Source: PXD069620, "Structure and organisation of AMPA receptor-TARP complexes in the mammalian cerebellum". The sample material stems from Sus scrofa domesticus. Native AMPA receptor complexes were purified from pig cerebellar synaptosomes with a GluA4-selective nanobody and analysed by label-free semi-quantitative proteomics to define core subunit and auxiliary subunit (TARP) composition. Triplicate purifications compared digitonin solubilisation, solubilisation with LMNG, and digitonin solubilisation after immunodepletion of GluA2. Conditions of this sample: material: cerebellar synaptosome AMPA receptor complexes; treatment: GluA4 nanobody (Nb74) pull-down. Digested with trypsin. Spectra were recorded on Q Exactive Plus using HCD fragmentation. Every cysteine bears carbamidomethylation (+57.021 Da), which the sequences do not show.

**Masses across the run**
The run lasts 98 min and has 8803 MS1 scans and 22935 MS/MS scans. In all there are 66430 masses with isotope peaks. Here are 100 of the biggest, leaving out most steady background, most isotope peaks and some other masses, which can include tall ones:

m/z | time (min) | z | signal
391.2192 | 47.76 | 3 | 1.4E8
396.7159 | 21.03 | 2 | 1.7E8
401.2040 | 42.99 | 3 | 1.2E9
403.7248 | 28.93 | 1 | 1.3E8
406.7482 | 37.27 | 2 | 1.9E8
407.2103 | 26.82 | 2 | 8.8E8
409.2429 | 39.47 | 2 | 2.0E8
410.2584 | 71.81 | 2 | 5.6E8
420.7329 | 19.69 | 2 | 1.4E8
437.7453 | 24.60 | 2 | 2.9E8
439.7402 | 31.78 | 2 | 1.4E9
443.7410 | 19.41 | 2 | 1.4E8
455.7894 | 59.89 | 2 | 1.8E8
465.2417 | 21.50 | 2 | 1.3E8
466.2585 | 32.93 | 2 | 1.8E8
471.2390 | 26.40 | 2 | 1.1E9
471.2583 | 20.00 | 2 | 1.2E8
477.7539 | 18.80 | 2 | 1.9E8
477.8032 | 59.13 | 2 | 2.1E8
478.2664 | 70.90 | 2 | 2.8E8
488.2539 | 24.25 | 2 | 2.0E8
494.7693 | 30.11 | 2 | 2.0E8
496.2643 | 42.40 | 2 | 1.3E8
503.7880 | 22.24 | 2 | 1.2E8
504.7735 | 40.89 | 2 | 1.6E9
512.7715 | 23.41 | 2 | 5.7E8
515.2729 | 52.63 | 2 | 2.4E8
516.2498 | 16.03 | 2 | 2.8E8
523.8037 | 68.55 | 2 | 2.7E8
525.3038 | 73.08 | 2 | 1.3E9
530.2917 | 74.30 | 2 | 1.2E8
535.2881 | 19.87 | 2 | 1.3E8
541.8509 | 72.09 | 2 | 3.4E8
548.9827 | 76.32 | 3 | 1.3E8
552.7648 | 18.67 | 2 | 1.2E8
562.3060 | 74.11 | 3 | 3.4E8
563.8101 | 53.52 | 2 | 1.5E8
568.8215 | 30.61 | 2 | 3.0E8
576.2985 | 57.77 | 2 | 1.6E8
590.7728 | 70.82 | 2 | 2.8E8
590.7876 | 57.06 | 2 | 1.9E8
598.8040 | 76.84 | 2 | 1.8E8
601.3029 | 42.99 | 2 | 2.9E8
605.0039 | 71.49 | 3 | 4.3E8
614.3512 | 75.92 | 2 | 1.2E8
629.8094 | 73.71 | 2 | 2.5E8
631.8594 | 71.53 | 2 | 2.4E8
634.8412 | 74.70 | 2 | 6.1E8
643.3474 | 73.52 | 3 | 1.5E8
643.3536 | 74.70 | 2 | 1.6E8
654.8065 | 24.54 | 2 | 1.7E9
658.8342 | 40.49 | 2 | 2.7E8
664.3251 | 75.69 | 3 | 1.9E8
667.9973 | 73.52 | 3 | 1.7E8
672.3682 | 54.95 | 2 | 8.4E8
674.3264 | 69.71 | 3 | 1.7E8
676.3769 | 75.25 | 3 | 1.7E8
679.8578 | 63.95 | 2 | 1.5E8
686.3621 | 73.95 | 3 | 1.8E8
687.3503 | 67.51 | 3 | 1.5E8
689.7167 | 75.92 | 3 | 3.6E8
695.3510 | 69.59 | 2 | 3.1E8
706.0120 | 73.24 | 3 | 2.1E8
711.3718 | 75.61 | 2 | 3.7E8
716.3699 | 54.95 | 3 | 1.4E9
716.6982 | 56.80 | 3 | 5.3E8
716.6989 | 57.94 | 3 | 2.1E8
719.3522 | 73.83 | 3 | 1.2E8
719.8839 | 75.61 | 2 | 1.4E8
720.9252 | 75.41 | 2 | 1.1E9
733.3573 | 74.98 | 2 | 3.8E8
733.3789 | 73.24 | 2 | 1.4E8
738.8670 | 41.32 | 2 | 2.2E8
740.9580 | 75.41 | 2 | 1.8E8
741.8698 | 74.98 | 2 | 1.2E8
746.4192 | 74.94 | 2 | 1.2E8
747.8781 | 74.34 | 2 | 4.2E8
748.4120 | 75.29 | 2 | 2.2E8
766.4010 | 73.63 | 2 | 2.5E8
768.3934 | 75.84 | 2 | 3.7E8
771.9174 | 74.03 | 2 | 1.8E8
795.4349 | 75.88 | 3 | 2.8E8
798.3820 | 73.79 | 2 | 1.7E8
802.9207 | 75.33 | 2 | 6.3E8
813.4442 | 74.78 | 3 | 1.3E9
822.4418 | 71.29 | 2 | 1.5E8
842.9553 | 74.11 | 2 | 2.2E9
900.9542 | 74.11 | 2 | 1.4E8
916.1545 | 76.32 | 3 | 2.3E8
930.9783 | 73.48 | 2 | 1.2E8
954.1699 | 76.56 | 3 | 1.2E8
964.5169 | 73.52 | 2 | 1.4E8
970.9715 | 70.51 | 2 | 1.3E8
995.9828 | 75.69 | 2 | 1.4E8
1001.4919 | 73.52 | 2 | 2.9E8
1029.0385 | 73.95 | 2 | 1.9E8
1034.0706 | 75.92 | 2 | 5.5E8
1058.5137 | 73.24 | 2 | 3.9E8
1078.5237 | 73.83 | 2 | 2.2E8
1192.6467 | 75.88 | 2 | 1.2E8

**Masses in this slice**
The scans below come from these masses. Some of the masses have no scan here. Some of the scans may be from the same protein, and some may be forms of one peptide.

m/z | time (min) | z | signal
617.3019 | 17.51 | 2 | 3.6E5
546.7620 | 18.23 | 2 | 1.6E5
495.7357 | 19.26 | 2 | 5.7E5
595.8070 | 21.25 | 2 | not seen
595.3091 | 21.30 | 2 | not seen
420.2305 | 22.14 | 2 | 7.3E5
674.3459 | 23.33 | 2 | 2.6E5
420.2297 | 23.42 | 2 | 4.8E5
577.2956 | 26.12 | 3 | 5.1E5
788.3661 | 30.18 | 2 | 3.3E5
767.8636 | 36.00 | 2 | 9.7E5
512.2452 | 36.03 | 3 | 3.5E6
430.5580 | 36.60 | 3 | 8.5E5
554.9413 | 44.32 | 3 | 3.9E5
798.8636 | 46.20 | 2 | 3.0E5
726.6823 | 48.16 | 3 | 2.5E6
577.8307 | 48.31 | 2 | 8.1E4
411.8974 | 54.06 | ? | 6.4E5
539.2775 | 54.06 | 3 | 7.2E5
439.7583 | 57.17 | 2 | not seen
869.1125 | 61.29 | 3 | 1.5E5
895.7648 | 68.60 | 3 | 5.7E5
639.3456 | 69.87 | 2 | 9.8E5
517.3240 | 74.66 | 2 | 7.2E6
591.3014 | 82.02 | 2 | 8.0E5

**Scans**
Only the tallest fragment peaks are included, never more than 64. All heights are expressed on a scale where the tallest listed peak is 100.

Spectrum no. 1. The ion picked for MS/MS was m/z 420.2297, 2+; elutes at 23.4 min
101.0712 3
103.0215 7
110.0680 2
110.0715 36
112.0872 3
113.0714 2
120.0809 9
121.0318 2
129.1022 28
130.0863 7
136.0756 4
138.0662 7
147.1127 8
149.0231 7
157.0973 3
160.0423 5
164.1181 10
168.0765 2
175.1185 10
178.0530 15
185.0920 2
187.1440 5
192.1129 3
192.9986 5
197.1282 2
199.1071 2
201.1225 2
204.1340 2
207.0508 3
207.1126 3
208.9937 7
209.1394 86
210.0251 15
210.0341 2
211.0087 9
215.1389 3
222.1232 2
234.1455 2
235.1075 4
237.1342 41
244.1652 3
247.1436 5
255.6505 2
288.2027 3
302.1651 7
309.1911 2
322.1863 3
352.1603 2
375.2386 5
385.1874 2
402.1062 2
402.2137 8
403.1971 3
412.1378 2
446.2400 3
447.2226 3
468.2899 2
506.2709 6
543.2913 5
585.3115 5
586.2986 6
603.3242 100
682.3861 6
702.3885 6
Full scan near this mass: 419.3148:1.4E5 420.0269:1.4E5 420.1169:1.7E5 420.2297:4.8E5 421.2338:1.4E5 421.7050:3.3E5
Identified fragments:
175.1185,y1
322.1863,y2
506.2709,y4
603.3242,y5
302.1651,y5^2+
702.3885,y6
237.1342,b2
585.3115,y5-H2O
586.2986,y5-NH3
209.1394,a2
157.0973,internal PS-CO
185.0920,internal PS
197.1282,internal VP
207.1126,internal SF-CO
235.1075,internal SF
110.0715,H immonium
112.0872,R-NH3 immonium
120.0809,F immonium
Peptide call: HVPPSFR (high)
Protein: Gamma-aminobutyric acid type B receptor subunit 2 (GABBR2, A0A4X1TWZ4)

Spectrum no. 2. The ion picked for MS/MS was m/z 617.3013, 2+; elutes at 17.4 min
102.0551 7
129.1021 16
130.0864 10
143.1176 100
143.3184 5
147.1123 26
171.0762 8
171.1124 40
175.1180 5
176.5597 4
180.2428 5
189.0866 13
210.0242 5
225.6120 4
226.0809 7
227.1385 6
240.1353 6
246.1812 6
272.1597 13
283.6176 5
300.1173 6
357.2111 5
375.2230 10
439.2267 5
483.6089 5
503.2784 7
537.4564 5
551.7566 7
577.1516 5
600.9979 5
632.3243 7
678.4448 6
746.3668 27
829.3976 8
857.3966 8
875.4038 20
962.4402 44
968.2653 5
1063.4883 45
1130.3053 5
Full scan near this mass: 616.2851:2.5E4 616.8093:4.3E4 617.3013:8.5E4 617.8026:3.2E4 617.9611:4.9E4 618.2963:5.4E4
Identified fragments:
147.1123,y1
246.1812,y2
375.2230,y3
503.2784,y4
632.3243,y5
746.3668,y6
875.4038,y7
962.4402,y8
1063.4883,y9
171.1124,b2
272.1597,b3
129.1021,y1-H2O
130.0864,y1-NH3
357.2111,y3-H2O
857.3966,y7-H2O
143.1176,a2
171.0762,internal TS-H2O
189.0866,internal TS
102.0551,E immonium
Peptide call: GITSENEQEVK (high)
Protein: Wolframin (A0A8D1VJA9)

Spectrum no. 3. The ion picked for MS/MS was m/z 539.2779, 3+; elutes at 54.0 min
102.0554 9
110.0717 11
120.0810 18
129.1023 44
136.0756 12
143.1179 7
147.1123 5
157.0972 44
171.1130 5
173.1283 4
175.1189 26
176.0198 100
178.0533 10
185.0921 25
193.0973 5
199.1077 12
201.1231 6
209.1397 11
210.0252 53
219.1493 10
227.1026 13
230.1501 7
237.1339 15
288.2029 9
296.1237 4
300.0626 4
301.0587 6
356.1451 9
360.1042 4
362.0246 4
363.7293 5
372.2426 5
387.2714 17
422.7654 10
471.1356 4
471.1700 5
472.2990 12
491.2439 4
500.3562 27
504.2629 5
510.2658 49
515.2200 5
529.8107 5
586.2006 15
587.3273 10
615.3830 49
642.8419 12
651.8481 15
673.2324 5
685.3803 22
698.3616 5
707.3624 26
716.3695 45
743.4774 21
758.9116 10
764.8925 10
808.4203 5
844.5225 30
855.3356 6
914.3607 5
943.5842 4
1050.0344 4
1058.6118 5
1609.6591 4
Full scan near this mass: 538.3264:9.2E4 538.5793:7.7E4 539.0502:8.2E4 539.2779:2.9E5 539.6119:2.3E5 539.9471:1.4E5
Identified fragments:
175.1189,y1
288.2029,y2
387.2714,y3
500.3562,y4
615.3830,y5
743.4774,y6
372.2426,y6^2+
844.5225,y7
422.7654,y7^2+
943.5842,y8
472.2990,y8^2+
1058.6118,y9
529.8107,y9^2+
587.3273,y10^2+
651.8481,y11^2+
716.3695,y12^2+
764.8925,y13^2+
510.2658,y13^3+
185.0921,b2
673.2324,b6
363.7293,y6-NH3^2+
642.8419,y11-H2O^2+
707.3624,y12-H2O^2+
296.1237,b3-H2O
855.3356,b8-H2O
157.0972,a2
173.1283,internal VT-CO
199.1077,internal PE-CO
201.1231,internal VT
227.1026,internal PE
230.1501,internal TK
356.1451,internal PEE
360.1042,internal EDD
471.1700,internal PEED
586.2006,internal PEEDD
102.0554,E immonium
Peptide call: SPEEDDVTKDIVLR (high)
Protein: Wolframin (A0A8D1VJA9)

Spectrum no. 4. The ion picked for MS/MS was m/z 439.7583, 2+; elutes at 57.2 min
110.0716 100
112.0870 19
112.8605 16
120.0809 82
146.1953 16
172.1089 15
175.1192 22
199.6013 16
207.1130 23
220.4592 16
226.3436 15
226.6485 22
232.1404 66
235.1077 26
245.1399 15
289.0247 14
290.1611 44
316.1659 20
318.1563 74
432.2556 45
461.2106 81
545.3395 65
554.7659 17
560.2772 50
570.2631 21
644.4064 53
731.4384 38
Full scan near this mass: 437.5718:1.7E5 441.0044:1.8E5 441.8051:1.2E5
Identified fragments:
175.1192,y1
432.2556,y4
545.3395,y5
644.4064,y6
731.4384,y7
235.1077,b2
316.1659,b3-H2O
207.1130,a2
112.0870,R-NH3 immonium
120.0809,F immonium
Peptide call: FSVLGTVR (fairly high)
Protein: Wolframin (A0A8D1VJA9)

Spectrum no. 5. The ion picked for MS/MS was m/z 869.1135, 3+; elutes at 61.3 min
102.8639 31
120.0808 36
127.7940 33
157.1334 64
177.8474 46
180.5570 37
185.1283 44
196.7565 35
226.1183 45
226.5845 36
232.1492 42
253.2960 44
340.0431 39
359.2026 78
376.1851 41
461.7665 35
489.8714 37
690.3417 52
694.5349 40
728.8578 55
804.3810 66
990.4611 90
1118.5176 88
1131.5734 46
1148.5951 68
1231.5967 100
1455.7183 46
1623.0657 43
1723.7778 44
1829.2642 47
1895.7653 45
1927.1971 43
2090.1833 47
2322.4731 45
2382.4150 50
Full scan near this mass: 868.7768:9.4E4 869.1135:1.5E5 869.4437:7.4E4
Identified fragments:
359.2026,y3
690.3417,y6
804.3810,y7
990.4611,y8
1118.5176,y9
1231.5967,y10
728.8578,y12^2+
185.1283,b2
1148.5951,b10
1131.5734,b10-NH3
157.1334,a2
226.1183,internal PQ
Peptide call: AILKNHLDQN(deam)PQLQWNTTEPSR at M+1 (low); alternatively AILKN(deam)HLDQNPQLQWNTTEPSR at M+1 (very low); alternatively AILKNHLDQ(deam)NPQLQWNTTEPSR at M+1 (very low)
Protein: Gamma-aminobutyric acid type B receptor subunit 2 (GABBR2, A0A4X1TWZ4)

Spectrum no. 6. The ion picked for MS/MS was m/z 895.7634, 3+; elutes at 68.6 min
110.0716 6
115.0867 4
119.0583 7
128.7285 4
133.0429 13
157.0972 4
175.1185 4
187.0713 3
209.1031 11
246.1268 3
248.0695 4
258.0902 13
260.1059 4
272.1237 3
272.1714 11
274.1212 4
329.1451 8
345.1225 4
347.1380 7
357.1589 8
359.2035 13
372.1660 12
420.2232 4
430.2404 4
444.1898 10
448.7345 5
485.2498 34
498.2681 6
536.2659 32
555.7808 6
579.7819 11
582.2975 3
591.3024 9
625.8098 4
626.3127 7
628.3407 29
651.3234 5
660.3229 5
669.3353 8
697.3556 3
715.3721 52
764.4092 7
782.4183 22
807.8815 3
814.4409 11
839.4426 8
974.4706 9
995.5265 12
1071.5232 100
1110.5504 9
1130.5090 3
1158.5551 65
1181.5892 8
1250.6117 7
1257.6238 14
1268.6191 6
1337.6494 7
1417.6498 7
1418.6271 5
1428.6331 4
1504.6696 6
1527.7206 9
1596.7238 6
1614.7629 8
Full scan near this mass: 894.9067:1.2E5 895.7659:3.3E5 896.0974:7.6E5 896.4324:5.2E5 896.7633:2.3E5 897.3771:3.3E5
Identified fragments:
175.1185,y1
272.1714,y2
359.2035,y3
430.2404,y4
628.3407,y6
715.3721,y7
814.4409,y8
974.4706,y9
1071.5232,y10
536.2659,y10^2+
1158.5551,y11
579.7819,y11^2+
1257.6238,y12
1417.6498,y13
209.1031,b2
372.1660,b3
485.2498,b4
582.2975,b5
669.3353,b6
782.4183,b7
839.4426,b8
420.2232,b8^2+
448.7345,b9^2+
995.5265,b10
498.2681,b10^2+
1110.5504,b11
555.7808,b11^2+
1181.5892,b12
591.3024,b12^2+
1268.6191,b13
1527.7206,b15
1614.7629,b16
807.8815,b16^2+
697.3556,y7-H2O
651.3234,b6-H2O
764.4092,b7-H2O
1250.6117,b13-H2O
625.8098,b13-H2O^2+
157.0972,internal GV
187.0713,internal DA
248.0695,internal SC
258.0902,internal PC
260.1059,internal CV
272.1237,internal GVD
329.1451,internal GGVD
345.1225,internal SPC
347.1380,internal SCV
357.1589,internal PCV
444.1898,internal CVSP
110.0716,H immonium
133.0429,C(cam) immonium
Peptide call: HAYLPSIGGVDASCVSPCVSPTASPR (high)
Protein: Gamma-aminobutyric acid type B receptor subunit 2 (GABBR2, A0A4X1TWZ4)

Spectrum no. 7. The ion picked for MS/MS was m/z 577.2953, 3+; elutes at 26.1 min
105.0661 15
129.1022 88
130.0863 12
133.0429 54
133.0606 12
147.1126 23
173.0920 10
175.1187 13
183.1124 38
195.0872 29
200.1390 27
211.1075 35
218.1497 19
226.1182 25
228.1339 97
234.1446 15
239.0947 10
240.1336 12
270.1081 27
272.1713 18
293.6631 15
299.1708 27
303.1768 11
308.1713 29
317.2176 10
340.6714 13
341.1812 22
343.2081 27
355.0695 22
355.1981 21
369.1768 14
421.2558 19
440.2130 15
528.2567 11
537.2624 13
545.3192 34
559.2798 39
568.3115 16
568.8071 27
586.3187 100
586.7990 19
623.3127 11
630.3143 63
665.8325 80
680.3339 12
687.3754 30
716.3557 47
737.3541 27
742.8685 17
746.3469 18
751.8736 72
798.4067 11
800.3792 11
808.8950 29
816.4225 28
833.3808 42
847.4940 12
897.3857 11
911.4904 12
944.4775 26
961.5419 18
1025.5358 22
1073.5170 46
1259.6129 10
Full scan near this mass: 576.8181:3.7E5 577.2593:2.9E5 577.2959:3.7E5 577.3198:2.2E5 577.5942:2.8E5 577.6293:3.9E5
Identified fragments:
175.1187,y1
272.1713,y2
343.2081,y3
559.2798,y5
687.3754,y6
816.4225,y7
944.4775,y8
1073.5170,y9
537.2624,y9^2+
586.7990,y10^2+
1259.6129,y11
630.3143,y11^2+
665.8325,y12^2+
716.3557,y13^2+
751.8736,y14^2+
808.8950,y15^2+
228.1339,b2
299.1708,b3
798.4067,y7-H2O
528.2567,y9-H2O^2+
742.8685,y14-H2O^2+
800.3792,y15-NH3^2+
211.1075,b2-NH3
200.1390,a2
173.0920,internal AT
Peptide call: LNATASVEQEKSEAPR (high)
Protein: Wolframin (A0A8D1VJA9)
Probably co-isolated: GHIISDGGCSCPGDVAK [z=3] - y1 147.1126, b2 195.0872, y2 218.1497, b3 308.1713, y3 317.2176, b4 421.2558, y6 586.3187, b6 623.3127, b7 680.3339, b8 737.3541, y7 746.3469, y8 833.3808, b9 897.3857

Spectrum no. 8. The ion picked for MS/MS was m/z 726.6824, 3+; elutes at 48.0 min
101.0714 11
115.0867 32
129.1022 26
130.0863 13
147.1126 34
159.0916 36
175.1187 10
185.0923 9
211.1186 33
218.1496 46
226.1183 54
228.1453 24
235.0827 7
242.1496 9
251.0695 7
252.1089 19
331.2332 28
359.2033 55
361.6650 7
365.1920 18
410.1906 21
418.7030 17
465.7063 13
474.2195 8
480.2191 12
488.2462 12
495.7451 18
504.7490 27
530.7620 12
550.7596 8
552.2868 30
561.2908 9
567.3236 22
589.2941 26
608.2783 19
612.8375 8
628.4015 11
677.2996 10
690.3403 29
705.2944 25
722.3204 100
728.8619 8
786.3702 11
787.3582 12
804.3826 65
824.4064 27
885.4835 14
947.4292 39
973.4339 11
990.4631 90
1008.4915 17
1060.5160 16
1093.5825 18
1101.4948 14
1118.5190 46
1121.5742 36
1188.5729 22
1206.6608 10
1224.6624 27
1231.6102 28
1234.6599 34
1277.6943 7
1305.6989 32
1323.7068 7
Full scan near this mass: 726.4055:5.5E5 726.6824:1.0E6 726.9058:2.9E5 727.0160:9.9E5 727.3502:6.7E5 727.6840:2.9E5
Identified fragments:
175.1187,y1
359.2033,y3
488.2462,y4
589.2941,y5
690.3403,y6
804.3826,y7
990.4631,y8
1118.5190,y9
1231.6102,y10
728.8619,y12^2+
252.1089,b2
365.1920,b3
480.2191,b4
608.2783,b5
722.3204,b6
361.6650,b6^2+
410.1906,b7^2+
947.4292,b8
474.2195,b8^2+
1060.5160,b9
530.7620,b9^2+
1188.5729,b10
786.3702,y7-H2O
787.3582,y7-NH3
973.4339,y8-NH3
1101.4948,y9-NH3
550.7596,y9-H2O^2+
235.0827,b2-NH3
705.2944,b6-NH3
465.7063,b8-NH3^2+
185.0923,internal PS
226.1183,internal PQ
242.1496,internal QL
101.0714,Q immonium
159.0916,W immonium
Peptide call: NHLDQNPQLQWNTTEPSR (high)
Protein: Gamma-aminobutyric acid type B receptor subunit 2 (GABBR2, A0A4X1TWZ4)

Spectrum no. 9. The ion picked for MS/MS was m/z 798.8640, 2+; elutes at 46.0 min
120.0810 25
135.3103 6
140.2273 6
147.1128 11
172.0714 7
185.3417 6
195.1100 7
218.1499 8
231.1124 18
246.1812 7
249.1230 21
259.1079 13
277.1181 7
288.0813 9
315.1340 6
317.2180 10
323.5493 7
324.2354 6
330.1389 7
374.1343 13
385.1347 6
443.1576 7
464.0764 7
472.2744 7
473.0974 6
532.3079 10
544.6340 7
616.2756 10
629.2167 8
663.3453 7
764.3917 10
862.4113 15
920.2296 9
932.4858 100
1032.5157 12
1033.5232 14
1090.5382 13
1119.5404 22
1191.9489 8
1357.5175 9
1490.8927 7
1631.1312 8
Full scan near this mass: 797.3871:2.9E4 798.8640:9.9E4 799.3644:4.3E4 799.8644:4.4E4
Identified fragments:
147.1128,y1
218.1499,y2
317.2180,y3
532.3079,y5
663.3453,y6
764.3917,y7
932.4858,y9
1033.5232,y10
277.1181,b2
259.1079,b2-H2O
374.1343,b3-H2O
249.1230,a2
288.0813,internal DDG
616.2756,internal PATMSQ
120.0810,F immonium
Peptide call: EFDDGTPATMSQVAK (high)
Protein: Cytochrome c1, heme protein, mitochondrial (CYC1, A0A287AZF9)

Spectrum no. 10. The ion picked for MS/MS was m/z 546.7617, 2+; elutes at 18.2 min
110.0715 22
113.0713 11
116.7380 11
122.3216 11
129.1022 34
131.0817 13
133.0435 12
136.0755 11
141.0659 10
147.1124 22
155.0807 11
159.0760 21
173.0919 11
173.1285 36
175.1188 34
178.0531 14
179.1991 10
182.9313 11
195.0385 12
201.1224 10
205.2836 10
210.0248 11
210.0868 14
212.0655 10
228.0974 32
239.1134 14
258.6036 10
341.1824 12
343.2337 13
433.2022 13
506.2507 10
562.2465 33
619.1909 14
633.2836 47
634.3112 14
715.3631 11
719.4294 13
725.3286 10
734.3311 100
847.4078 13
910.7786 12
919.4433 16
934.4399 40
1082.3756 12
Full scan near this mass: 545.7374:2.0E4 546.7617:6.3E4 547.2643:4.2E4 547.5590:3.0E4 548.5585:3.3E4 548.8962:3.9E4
Identified fragments:
175.1188,y1
433.2022,y3
562.2465,y4
633.2836,y5
734.3311,y6
847.4078,y7
934.4399,y8
159.0760,b2
141.0659,b2-H2O
228.0974,b3-H2O
341.1824,b4-H2O
131.0817,a2
155.0807,internal TA-H2O
173.0919,internal TA
173.1285,internal SL-CO
201.1224,internal SL
Peptide call: GTSLTAEEER (high)
Protein: Transient receptor potential cation channel subfamily C member 3 (TRPC3, A0A4X1V9R6)

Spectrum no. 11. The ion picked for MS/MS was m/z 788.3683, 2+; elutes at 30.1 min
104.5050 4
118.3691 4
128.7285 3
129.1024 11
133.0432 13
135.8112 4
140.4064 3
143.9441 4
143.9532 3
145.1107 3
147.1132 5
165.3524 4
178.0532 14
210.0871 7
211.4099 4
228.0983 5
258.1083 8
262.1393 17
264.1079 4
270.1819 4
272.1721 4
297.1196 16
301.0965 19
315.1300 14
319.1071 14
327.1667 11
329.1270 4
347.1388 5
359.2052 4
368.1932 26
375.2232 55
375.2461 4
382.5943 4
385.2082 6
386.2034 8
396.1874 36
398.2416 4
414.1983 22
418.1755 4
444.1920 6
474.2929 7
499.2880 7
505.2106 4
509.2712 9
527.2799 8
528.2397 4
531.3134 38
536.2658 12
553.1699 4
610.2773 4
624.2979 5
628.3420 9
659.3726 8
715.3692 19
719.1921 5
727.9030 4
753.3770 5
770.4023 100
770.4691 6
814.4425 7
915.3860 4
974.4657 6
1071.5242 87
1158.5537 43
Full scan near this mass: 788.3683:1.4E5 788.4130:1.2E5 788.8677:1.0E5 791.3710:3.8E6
Relative to scan 6, the neutral mass is about 1109.55 Da lighter. Recurring here: that scan's y3, y6, y7, y8, y9, y10, y10^2+ and y11. Moved by the same mass: that scan's b15 to 418.1755 (b4 here), b16 to 505.2106 (b5 here).
Identified fragments:
272.1721,y2
359.2052,y3
628.3420,y6
715.3692,y7
814.4425,y8
974.4657,y9
1071.5242,y10
536.2658,y10^2+
1158.5537,y11
319.1071,b3
418.1755,b4
505.2106,b5
301.0965,b3-H2O
329.1270,internal SCV-H2O
347.1388,internal SCV
385.2082,internal VSPT
444.1920,internal CVSP
133.0432,C(cam) immonium
Peptide call: ASCVSPCVSPTASPR (high)
Protein: Gamma-aminobutyric acid type B receptor subunit 2 (GABBR2, A0A4X1TWZ4)

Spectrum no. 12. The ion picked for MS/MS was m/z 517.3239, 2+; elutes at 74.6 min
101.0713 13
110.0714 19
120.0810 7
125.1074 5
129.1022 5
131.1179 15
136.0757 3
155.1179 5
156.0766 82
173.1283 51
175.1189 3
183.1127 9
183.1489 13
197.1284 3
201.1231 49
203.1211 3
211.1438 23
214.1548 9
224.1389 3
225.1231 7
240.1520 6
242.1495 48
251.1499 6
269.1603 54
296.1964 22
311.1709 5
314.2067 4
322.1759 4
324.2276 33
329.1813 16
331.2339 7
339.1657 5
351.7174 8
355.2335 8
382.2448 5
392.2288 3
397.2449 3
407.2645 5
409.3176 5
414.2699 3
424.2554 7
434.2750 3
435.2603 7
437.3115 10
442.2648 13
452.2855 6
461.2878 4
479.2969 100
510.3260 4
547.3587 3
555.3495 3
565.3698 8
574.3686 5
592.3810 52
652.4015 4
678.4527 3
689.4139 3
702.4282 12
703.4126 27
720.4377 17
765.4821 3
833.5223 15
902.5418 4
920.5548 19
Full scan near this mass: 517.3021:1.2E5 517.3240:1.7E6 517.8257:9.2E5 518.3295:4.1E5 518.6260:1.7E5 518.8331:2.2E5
Identified fragments:
156.0766,y1
269.1603,y2
382.2448,y3
479.2969,y4
240.1520,y4^2+
592.3810,y5
720.4377,y6
833.5223,y7
920.5548,y8
201.1231,b2
314.2067,b3
442.2648,b4
555.3495,b5
652.4015,b6
765.4821,b7
251.1499,y2-H2O
461.2878,y4-H2O
703.4126,y6-NH3
902.5418,y8-H2O
183.1127,b2-H2O
296.1964,b3-H2O
424.2554,b4-H2O
173.1283,a2
414.2699,a4
183.1489,internal LP-CO
211.1438,internal LP
214.1548,internal LQ-CO
242.1495,internal LQ
311.1709,internal SLQ-H2O
324.2276,internal LPI
329.1813,internal SLQ
355.2335,internal LQL
437.3115,internal LPIL
452.2855,internal LQLP
101.0713,Q immonium
110.0714,H immonium
Peptide call: LSLQLPILH (high)
Protein: Gamma-aminobutyric acid type B receptor subunit 2 (GABBR2, A0A4X1TWZ4)

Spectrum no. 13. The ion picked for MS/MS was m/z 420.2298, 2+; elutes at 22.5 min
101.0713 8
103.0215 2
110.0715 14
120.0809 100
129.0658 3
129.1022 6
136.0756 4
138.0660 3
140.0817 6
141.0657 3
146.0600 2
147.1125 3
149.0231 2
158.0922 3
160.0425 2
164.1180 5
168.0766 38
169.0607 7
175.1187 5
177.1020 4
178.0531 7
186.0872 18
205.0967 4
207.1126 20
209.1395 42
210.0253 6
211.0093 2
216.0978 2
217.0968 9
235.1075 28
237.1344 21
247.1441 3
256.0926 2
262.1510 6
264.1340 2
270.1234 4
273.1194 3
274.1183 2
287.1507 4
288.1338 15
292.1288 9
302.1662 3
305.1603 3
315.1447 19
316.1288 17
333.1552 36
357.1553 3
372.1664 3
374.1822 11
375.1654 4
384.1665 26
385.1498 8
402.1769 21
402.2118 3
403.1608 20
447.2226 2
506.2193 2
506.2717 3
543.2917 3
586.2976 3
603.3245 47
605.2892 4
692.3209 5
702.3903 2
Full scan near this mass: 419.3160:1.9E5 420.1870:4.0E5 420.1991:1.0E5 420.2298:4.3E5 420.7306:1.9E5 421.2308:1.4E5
The same precursor as scan 1. The peaks in common include scan 1's b2, y1, y4, y5, y5^2+ and y6.
Identified fragments:
175.1187,y1
506.2717,y4
603.3245,y5
302.1662,y5^2+
702.3903,y6
237.1344,b2
158.0922,y1-NH3
305.1603,y2-NH3
586.2976,y5-NH3
209.1395,a2
110.0715,H immonium
120.0809,F immonium
Peptide call: HVPPSFR (fairly high)
Protein: Gamma-aminobutyric acid type B receptor subunit 2 (GABBR2, A0A4X1TWZ4)

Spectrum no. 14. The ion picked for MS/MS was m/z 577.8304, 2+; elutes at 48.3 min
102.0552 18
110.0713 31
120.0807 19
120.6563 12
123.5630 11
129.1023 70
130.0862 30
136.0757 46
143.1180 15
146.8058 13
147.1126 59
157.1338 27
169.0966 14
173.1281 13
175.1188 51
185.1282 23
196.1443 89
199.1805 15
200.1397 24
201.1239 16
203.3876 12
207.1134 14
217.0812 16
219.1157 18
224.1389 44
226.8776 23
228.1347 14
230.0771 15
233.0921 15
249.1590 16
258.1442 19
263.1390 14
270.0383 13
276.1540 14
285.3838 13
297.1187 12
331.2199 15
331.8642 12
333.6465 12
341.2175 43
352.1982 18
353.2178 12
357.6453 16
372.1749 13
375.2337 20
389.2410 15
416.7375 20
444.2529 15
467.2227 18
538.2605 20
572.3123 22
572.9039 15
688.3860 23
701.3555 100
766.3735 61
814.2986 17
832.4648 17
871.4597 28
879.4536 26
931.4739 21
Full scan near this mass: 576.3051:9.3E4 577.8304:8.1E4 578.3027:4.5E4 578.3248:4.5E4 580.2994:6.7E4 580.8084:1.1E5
Identified fragments:
175.1188,y1
444.2529,y4
572.3123,y6
701.3555,y7
871.4597,y9
185.1282,b2
341.2175,b4
157.1338,a2
102.0552,E immonium
Peptide call: ALVGLEGAPATR (high)
Protein: Transmembrane protein 151B (TMEM151B, A0A286ZL63)

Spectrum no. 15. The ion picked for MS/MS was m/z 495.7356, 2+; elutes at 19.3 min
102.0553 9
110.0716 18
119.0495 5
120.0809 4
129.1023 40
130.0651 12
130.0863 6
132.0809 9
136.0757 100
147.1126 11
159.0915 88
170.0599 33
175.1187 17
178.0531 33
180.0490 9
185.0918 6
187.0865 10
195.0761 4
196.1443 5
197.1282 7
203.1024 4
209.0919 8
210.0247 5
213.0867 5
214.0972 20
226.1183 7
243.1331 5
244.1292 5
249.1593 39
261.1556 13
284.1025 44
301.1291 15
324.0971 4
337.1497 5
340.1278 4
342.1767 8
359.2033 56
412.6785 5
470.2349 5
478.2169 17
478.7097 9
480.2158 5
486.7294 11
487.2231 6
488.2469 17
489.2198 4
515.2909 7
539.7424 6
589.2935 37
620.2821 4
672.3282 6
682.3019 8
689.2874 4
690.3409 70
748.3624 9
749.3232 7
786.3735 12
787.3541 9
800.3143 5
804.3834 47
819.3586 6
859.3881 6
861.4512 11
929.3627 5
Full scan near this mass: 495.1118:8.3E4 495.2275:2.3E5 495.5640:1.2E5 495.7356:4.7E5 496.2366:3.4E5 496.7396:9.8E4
Relative to scan 8, the neutral mass is about 1187.57 Da lighter. Recurring here: scan 8's y1, y3, y4, y5, y6 and y7.
Identified fragments:
175.1187,y1
359.2033,y3
488.2469,y4
589.2935,y5
690.3409,y6
804.3834,y7
301.1291,b2
342.1767,y3-NH3
470.2349,y4-H2O
672.3282,y6-H2O
786.3735,y7-H2O
787.3541,y7-NH3
284.1025,b2-NH3
486.7294,precursor-H2O^2+
487.2231,precursor-NH3^2+
185.0918,internal PS
203.1024,internal TT
102.0553,E immonium
159.0915,W immonium
Peptide call: WNTTEPSR (high)
Protein: Gamma-aminobutyric acid type B receptor subunit 2 (GABBR2, A0A4X1TWZ4)

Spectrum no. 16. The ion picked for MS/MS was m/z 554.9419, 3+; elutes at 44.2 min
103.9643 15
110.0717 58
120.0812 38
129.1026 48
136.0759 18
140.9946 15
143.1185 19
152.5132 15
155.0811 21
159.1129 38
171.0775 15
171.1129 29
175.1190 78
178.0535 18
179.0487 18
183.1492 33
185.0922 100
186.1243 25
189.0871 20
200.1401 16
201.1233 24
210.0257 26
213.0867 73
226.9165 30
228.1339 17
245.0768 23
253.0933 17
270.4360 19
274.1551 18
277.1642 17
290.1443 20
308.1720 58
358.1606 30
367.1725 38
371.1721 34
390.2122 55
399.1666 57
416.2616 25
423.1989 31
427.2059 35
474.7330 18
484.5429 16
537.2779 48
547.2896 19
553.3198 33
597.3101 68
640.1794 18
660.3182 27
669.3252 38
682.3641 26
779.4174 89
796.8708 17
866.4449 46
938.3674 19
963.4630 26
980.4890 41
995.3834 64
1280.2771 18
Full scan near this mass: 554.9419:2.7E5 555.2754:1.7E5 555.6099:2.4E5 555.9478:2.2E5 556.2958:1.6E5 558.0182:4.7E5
Identified fragments:
175.1190,y1
416.2616,y3
553.3198,y4
277.1642,y4^2+
682.3641,y5
779.4174,y6
390.2122,y6^2+
866.4449,y7
980.4890,y8
547.2896,y9^2+
669.3252,y11^2+
213.0867,b2
963.4630,y8-NH3
660.3182,y11-H2O^2+
185.0922,a2
358.1606,internal IED
110.0717,H immonium
Peptide call: DPIEDINSPEHIQR (high)
Protein: Gamma-aminobutyric acid type B receptor subunit 2 (GABBR2, A0A4X1TWZ4)

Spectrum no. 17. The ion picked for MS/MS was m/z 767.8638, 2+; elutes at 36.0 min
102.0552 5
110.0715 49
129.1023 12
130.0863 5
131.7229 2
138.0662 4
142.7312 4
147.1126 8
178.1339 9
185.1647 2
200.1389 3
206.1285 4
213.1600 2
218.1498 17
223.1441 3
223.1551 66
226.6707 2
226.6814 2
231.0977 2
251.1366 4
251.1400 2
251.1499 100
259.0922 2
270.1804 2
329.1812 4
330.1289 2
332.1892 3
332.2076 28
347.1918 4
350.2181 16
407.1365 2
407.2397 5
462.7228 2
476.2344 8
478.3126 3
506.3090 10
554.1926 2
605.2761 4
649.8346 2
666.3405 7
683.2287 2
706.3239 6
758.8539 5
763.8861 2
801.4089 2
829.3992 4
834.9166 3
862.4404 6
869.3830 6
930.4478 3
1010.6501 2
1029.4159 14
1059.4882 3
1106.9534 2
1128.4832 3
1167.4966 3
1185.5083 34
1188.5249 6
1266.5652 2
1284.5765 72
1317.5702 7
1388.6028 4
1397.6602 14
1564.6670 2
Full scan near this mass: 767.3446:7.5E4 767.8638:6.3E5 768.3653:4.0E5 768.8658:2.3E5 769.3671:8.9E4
Identified fragments:
147.1126,y1
218.1498,y2
347.1918,y3
476.2344,y4
605.2761,y5
706.3239,y6
869.3830,y7
1029.4159,y8
1128.4832,y9
1185.5083,y10
1284.5765,y11
1397.6602,y12
251.1499,b2
350.2181,b3
407.2397,b4
506.3090,b5
666.3405,b6
829.3992,b7
930.4478,b8
1059.4882,b9
1188.5249,b10
1317.5702,b11
1388.6028,b12
129.1023,y1-H2O
130.0863,y1-NH3
200.1389,y2-H2O
329.1812,y3-H2O
1167.4966,y10-H2O
1266.5652,y11-H2O
332.2076,b3-H2O
223.1551,a2
478.3126,a5
801.4089,a7
758.8539,precursor-H2O^2+
185.1647,internal LV-CO
213.1600,internal LV
231.0977,internal TE
259.0922,internal EE
270.1804,internal LVG
330.1289,internal EEA
554.1926,internal CYTE
102.0552,E immonium
110.0715,H immonium
Peptide call: HLVGVCYTEEEAK (high)
Protein: Cytochrome c1, heme protein, mitochondrial (CYC1, A0A287AZF9)

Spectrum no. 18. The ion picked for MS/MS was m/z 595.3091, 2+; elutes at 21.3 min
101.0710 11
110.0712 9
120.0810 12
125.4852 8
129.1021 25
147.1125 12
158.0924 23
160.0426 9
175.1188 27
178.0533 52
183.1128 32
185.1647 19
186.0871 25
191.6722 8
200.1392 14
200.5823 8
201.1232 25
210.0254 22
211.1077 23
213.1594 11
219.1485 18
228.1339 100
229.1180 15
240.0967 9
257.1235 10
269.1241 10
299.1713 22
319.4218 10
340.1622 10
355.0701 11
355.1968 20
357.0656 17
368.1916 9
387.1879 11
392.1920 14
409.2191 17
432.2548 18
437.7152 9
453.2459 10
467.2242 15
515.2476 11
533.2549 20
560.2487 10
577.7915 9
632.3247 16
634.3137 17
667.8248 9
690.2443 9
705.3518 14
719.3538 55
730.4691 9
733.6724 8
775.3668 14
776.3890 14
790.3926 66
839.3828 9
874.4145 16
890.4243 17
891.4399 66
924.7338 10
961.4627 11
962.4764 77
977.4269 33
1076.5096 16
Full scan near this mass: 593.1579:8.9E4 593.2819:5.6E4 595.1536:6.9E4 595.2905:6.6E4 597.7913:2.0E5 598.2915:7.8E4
Relative to scan 7, the neutral mass is about 540.26 Da lighter. Recurring here: that scan's b2 and b3. Moved by the same mass: that scan's y6 to 147.1125 (y1 here), y9 to 533.2549 (y4 here), y11 to 719.3538 (y6 here).
Identified fragments:
147.1125,y1
533.2549,y4
632.3247,y5
719.3538,y6
790.3926,y7
891.4399,y8
962.4764,y9
1076.5096,y10
228.1339,b2
299.1713,b3
129.1021,y1-H2O
387.1879,y3-NH3
515.2476,y4-H2O
874.4145,y8-NH3
437.7152,y8-NH3^2+
211.1077,b2-NH3
453.2459,b5-H2O
200.1392,a2
158.0924,internal NA-CO
186.0871,internal NA
201.1232,internal VE-CO
229.1180,internal VE
101.0710,Q immonium
Peptide call: LNATASVEQEK (high)
Protein: Wolframin (A0A8D1VJA9)

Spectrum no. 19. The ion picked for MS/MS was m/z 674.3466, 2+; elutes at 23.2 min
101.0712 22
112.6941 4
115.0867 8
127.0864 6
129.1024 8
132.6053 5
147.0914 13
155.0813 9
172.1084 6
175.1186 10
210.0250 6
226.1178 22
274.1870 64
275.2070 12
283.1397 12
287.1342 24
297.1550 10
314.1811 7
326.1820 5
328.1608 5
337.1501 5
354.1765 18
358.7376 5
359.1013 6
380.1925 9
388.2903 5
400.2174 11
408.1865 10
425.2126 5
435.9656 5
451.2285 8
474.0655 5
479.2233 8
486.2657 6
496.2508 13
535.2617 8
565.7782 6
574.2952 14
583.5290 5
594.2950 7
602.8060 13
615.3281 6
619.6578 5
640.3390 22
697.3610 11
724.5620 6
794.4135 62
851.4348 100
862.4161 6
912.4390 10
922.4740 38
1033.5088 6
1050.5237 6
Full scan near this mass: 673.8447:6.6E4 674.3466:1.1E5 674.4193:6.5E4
Identified fragments:
175.1186,y1
274.1870,y2
486.2657,y4
640.3390,y6
697.3610,y7
794.4135,y8
851.4348,y9
922.4740,y10
1050.5237,y11
574.2952,y12^2+
602.8060,y13^2+
297.1550,b4
425.2126,b5
496.2508,b6
1033.5088,y11-NH3
565.7782,y12-NH3^2+
594.2950,y13-NH3^2+
408.1865,b5-NH3
479.2233,b6-NH3
535.2617,b7-H2O
115.0867,a2
172.1084,a3
127.0864,internal GP-CO
155.0813,internal GP
226.1178,internal PQ
283.1397,internal GPQ
354.1765,internal AGPQ
451.2285,internal PQAGP
101.0712,Q immonium
Peptide call: AAGPQAGPGPGPDVR at M+1 (high)
Protein: Wolframin (A0A8D1VJA9)

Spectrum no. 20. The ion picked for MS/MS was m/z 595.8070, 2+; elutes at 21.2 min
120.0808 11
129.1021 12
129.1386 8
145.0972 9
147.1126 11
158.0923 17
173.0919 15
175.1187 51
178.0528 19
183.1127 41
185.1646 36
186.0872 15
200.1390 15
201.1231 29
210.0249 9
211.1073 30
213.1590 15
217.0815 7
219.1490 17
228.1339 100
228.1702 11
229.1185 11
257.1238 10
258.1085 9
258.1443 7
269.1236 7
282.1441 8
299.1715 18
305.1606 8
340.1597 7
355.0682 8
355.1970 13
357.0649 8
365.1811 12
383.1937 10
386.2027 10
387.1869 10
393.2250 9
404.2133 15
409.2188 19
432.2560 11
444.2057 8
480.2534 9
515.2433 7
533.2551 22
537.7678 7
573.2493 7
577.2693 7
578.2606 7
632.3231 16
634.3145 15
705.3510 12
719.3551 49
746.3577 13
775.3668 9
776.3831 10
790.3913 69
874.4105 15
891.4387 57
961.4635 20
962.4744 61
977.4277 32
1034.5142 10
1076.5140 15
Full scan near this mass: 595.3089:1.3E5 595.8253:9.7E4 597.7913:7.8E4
Identified fragments:
147.1126,y1
404.2133,y3
533.2551,y4
632.3231,y5
719.3551,y6
790.3913,y7
891.4387,y8
962.4744,y9
1076.5140,y10
228.1339,b2
299.1715,b3
129.1021,y1-H2O
258.1443,y2-H2O
386.2027,y3-H2O
387.1869,y3-NH3
515.2433,y4-H2O
874.4105,y8-NH3
211.1073,b2-NH3
282.1441,b3-NH3
383.1937,b4-NH3
200.1390,a2
145.0972,internal AT-CO
158.0923,internal NA-CO
173.0919,internal AT
186.0872,internal NA
201.1231,internal VE-CO
229.1185,internal VE
258.1085,internal EQ
444.2057,internal SVEQ
Peptide call: LNATASVEQEK at M+1 (high)
Protein: Wolframin (A0A8D1VJA9)

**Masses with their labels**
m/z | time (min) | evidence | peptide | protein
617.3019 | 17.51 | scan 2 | GITSENEQEVK | Wolframin (A0A8D1VJA9)
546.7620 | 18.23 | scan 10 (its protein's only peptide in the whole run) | GTSLTAEEER | TRPC3 (rests on one peptide)
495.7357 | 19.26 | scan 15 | WNTTEPSR | GABBR2
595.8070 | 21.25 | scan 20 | LNATASVEQEK at M+1 | Wolframin (A0A8D1VJA9)
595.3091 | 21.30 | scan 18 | LNATASVEQEK | Wolframin (A0A8D1VJA9)
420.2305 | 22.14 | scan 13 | HVPPSFR | GABBR2
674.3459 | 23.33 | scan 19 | AAGPQAGPGPGPDVR at M+1 | Wolframin (A0A8D1VJA9)
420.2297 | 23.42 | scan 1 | HVPPSFR | GABBR2
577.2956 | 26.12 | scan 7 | LNATASVEQEKSEAPR | Wolframin (A0A8D1VJA9)
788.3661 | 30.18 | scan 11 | ASCVSPCVSPTASPR | GABBR2
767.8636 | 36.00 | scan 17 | HLVGVCYTEEEAK | CYC1
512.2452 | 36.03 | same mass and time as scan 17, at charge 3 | HLVGVCYTEEEAK | CYC1
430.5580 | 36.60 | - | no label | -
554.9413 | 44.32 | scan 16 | DPIEDINSPEHIQR | GABBR2
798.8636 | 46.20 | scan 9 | EFDDGTPATMSQVAK | CYC1
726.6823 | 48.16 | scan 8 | NHLDQNPQLQWNTTEPSR | GABBR2
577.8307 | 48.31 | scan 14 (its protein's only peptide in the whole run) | ALVGLEGAPATR | TMEM151B (rests on one peptide)
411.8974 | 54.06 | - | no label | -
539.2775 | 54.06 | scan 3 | SPEEDDVTKDIVLR | Wolframin (A0A8D1VJA9)
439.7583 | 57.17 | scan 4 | FSVLGTVR | Wolframin (A0A8D1VJA9)
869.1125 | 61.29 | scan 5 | AILKNHLDQN(deam)PQLQWNTTEPSR at M+1 (uncertain) | GABBR2
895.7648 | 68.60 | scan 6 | HAYLPSIGGVDASCVSPCVSPTASPR | GABBR2
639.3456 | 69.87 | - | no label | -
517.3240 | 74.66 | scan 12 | LSLQLPILH | GABBR2
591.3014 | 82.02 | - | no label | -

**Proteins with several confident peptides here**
- Scans 1, 5, 6, 8, 11, 12, 13, 15 and 16: 8 peptides of Gamma-aminobutyric acid type B receptor subunit 2 (GABBR2, A0A4X1TWZ4). These scans cover residues 852-873, 877-890, 892-926 and 929-935 of its 941 residues.
- Scans 2, 3, 4, 7, 18, 19 and 20: 6 peptides of Wolframin (A0A8D1VJA9). These scans cover residues 63-93, 192-202, 655-662 and 828-841 of its 926 residues.
- Scans 9 and 17: 2 peptides of Cytochrome c1, heme protein, mitochondrial (CYC1, A0A287AZF9). These scans cover residues 135-147 and 255-269 of its 326 residues.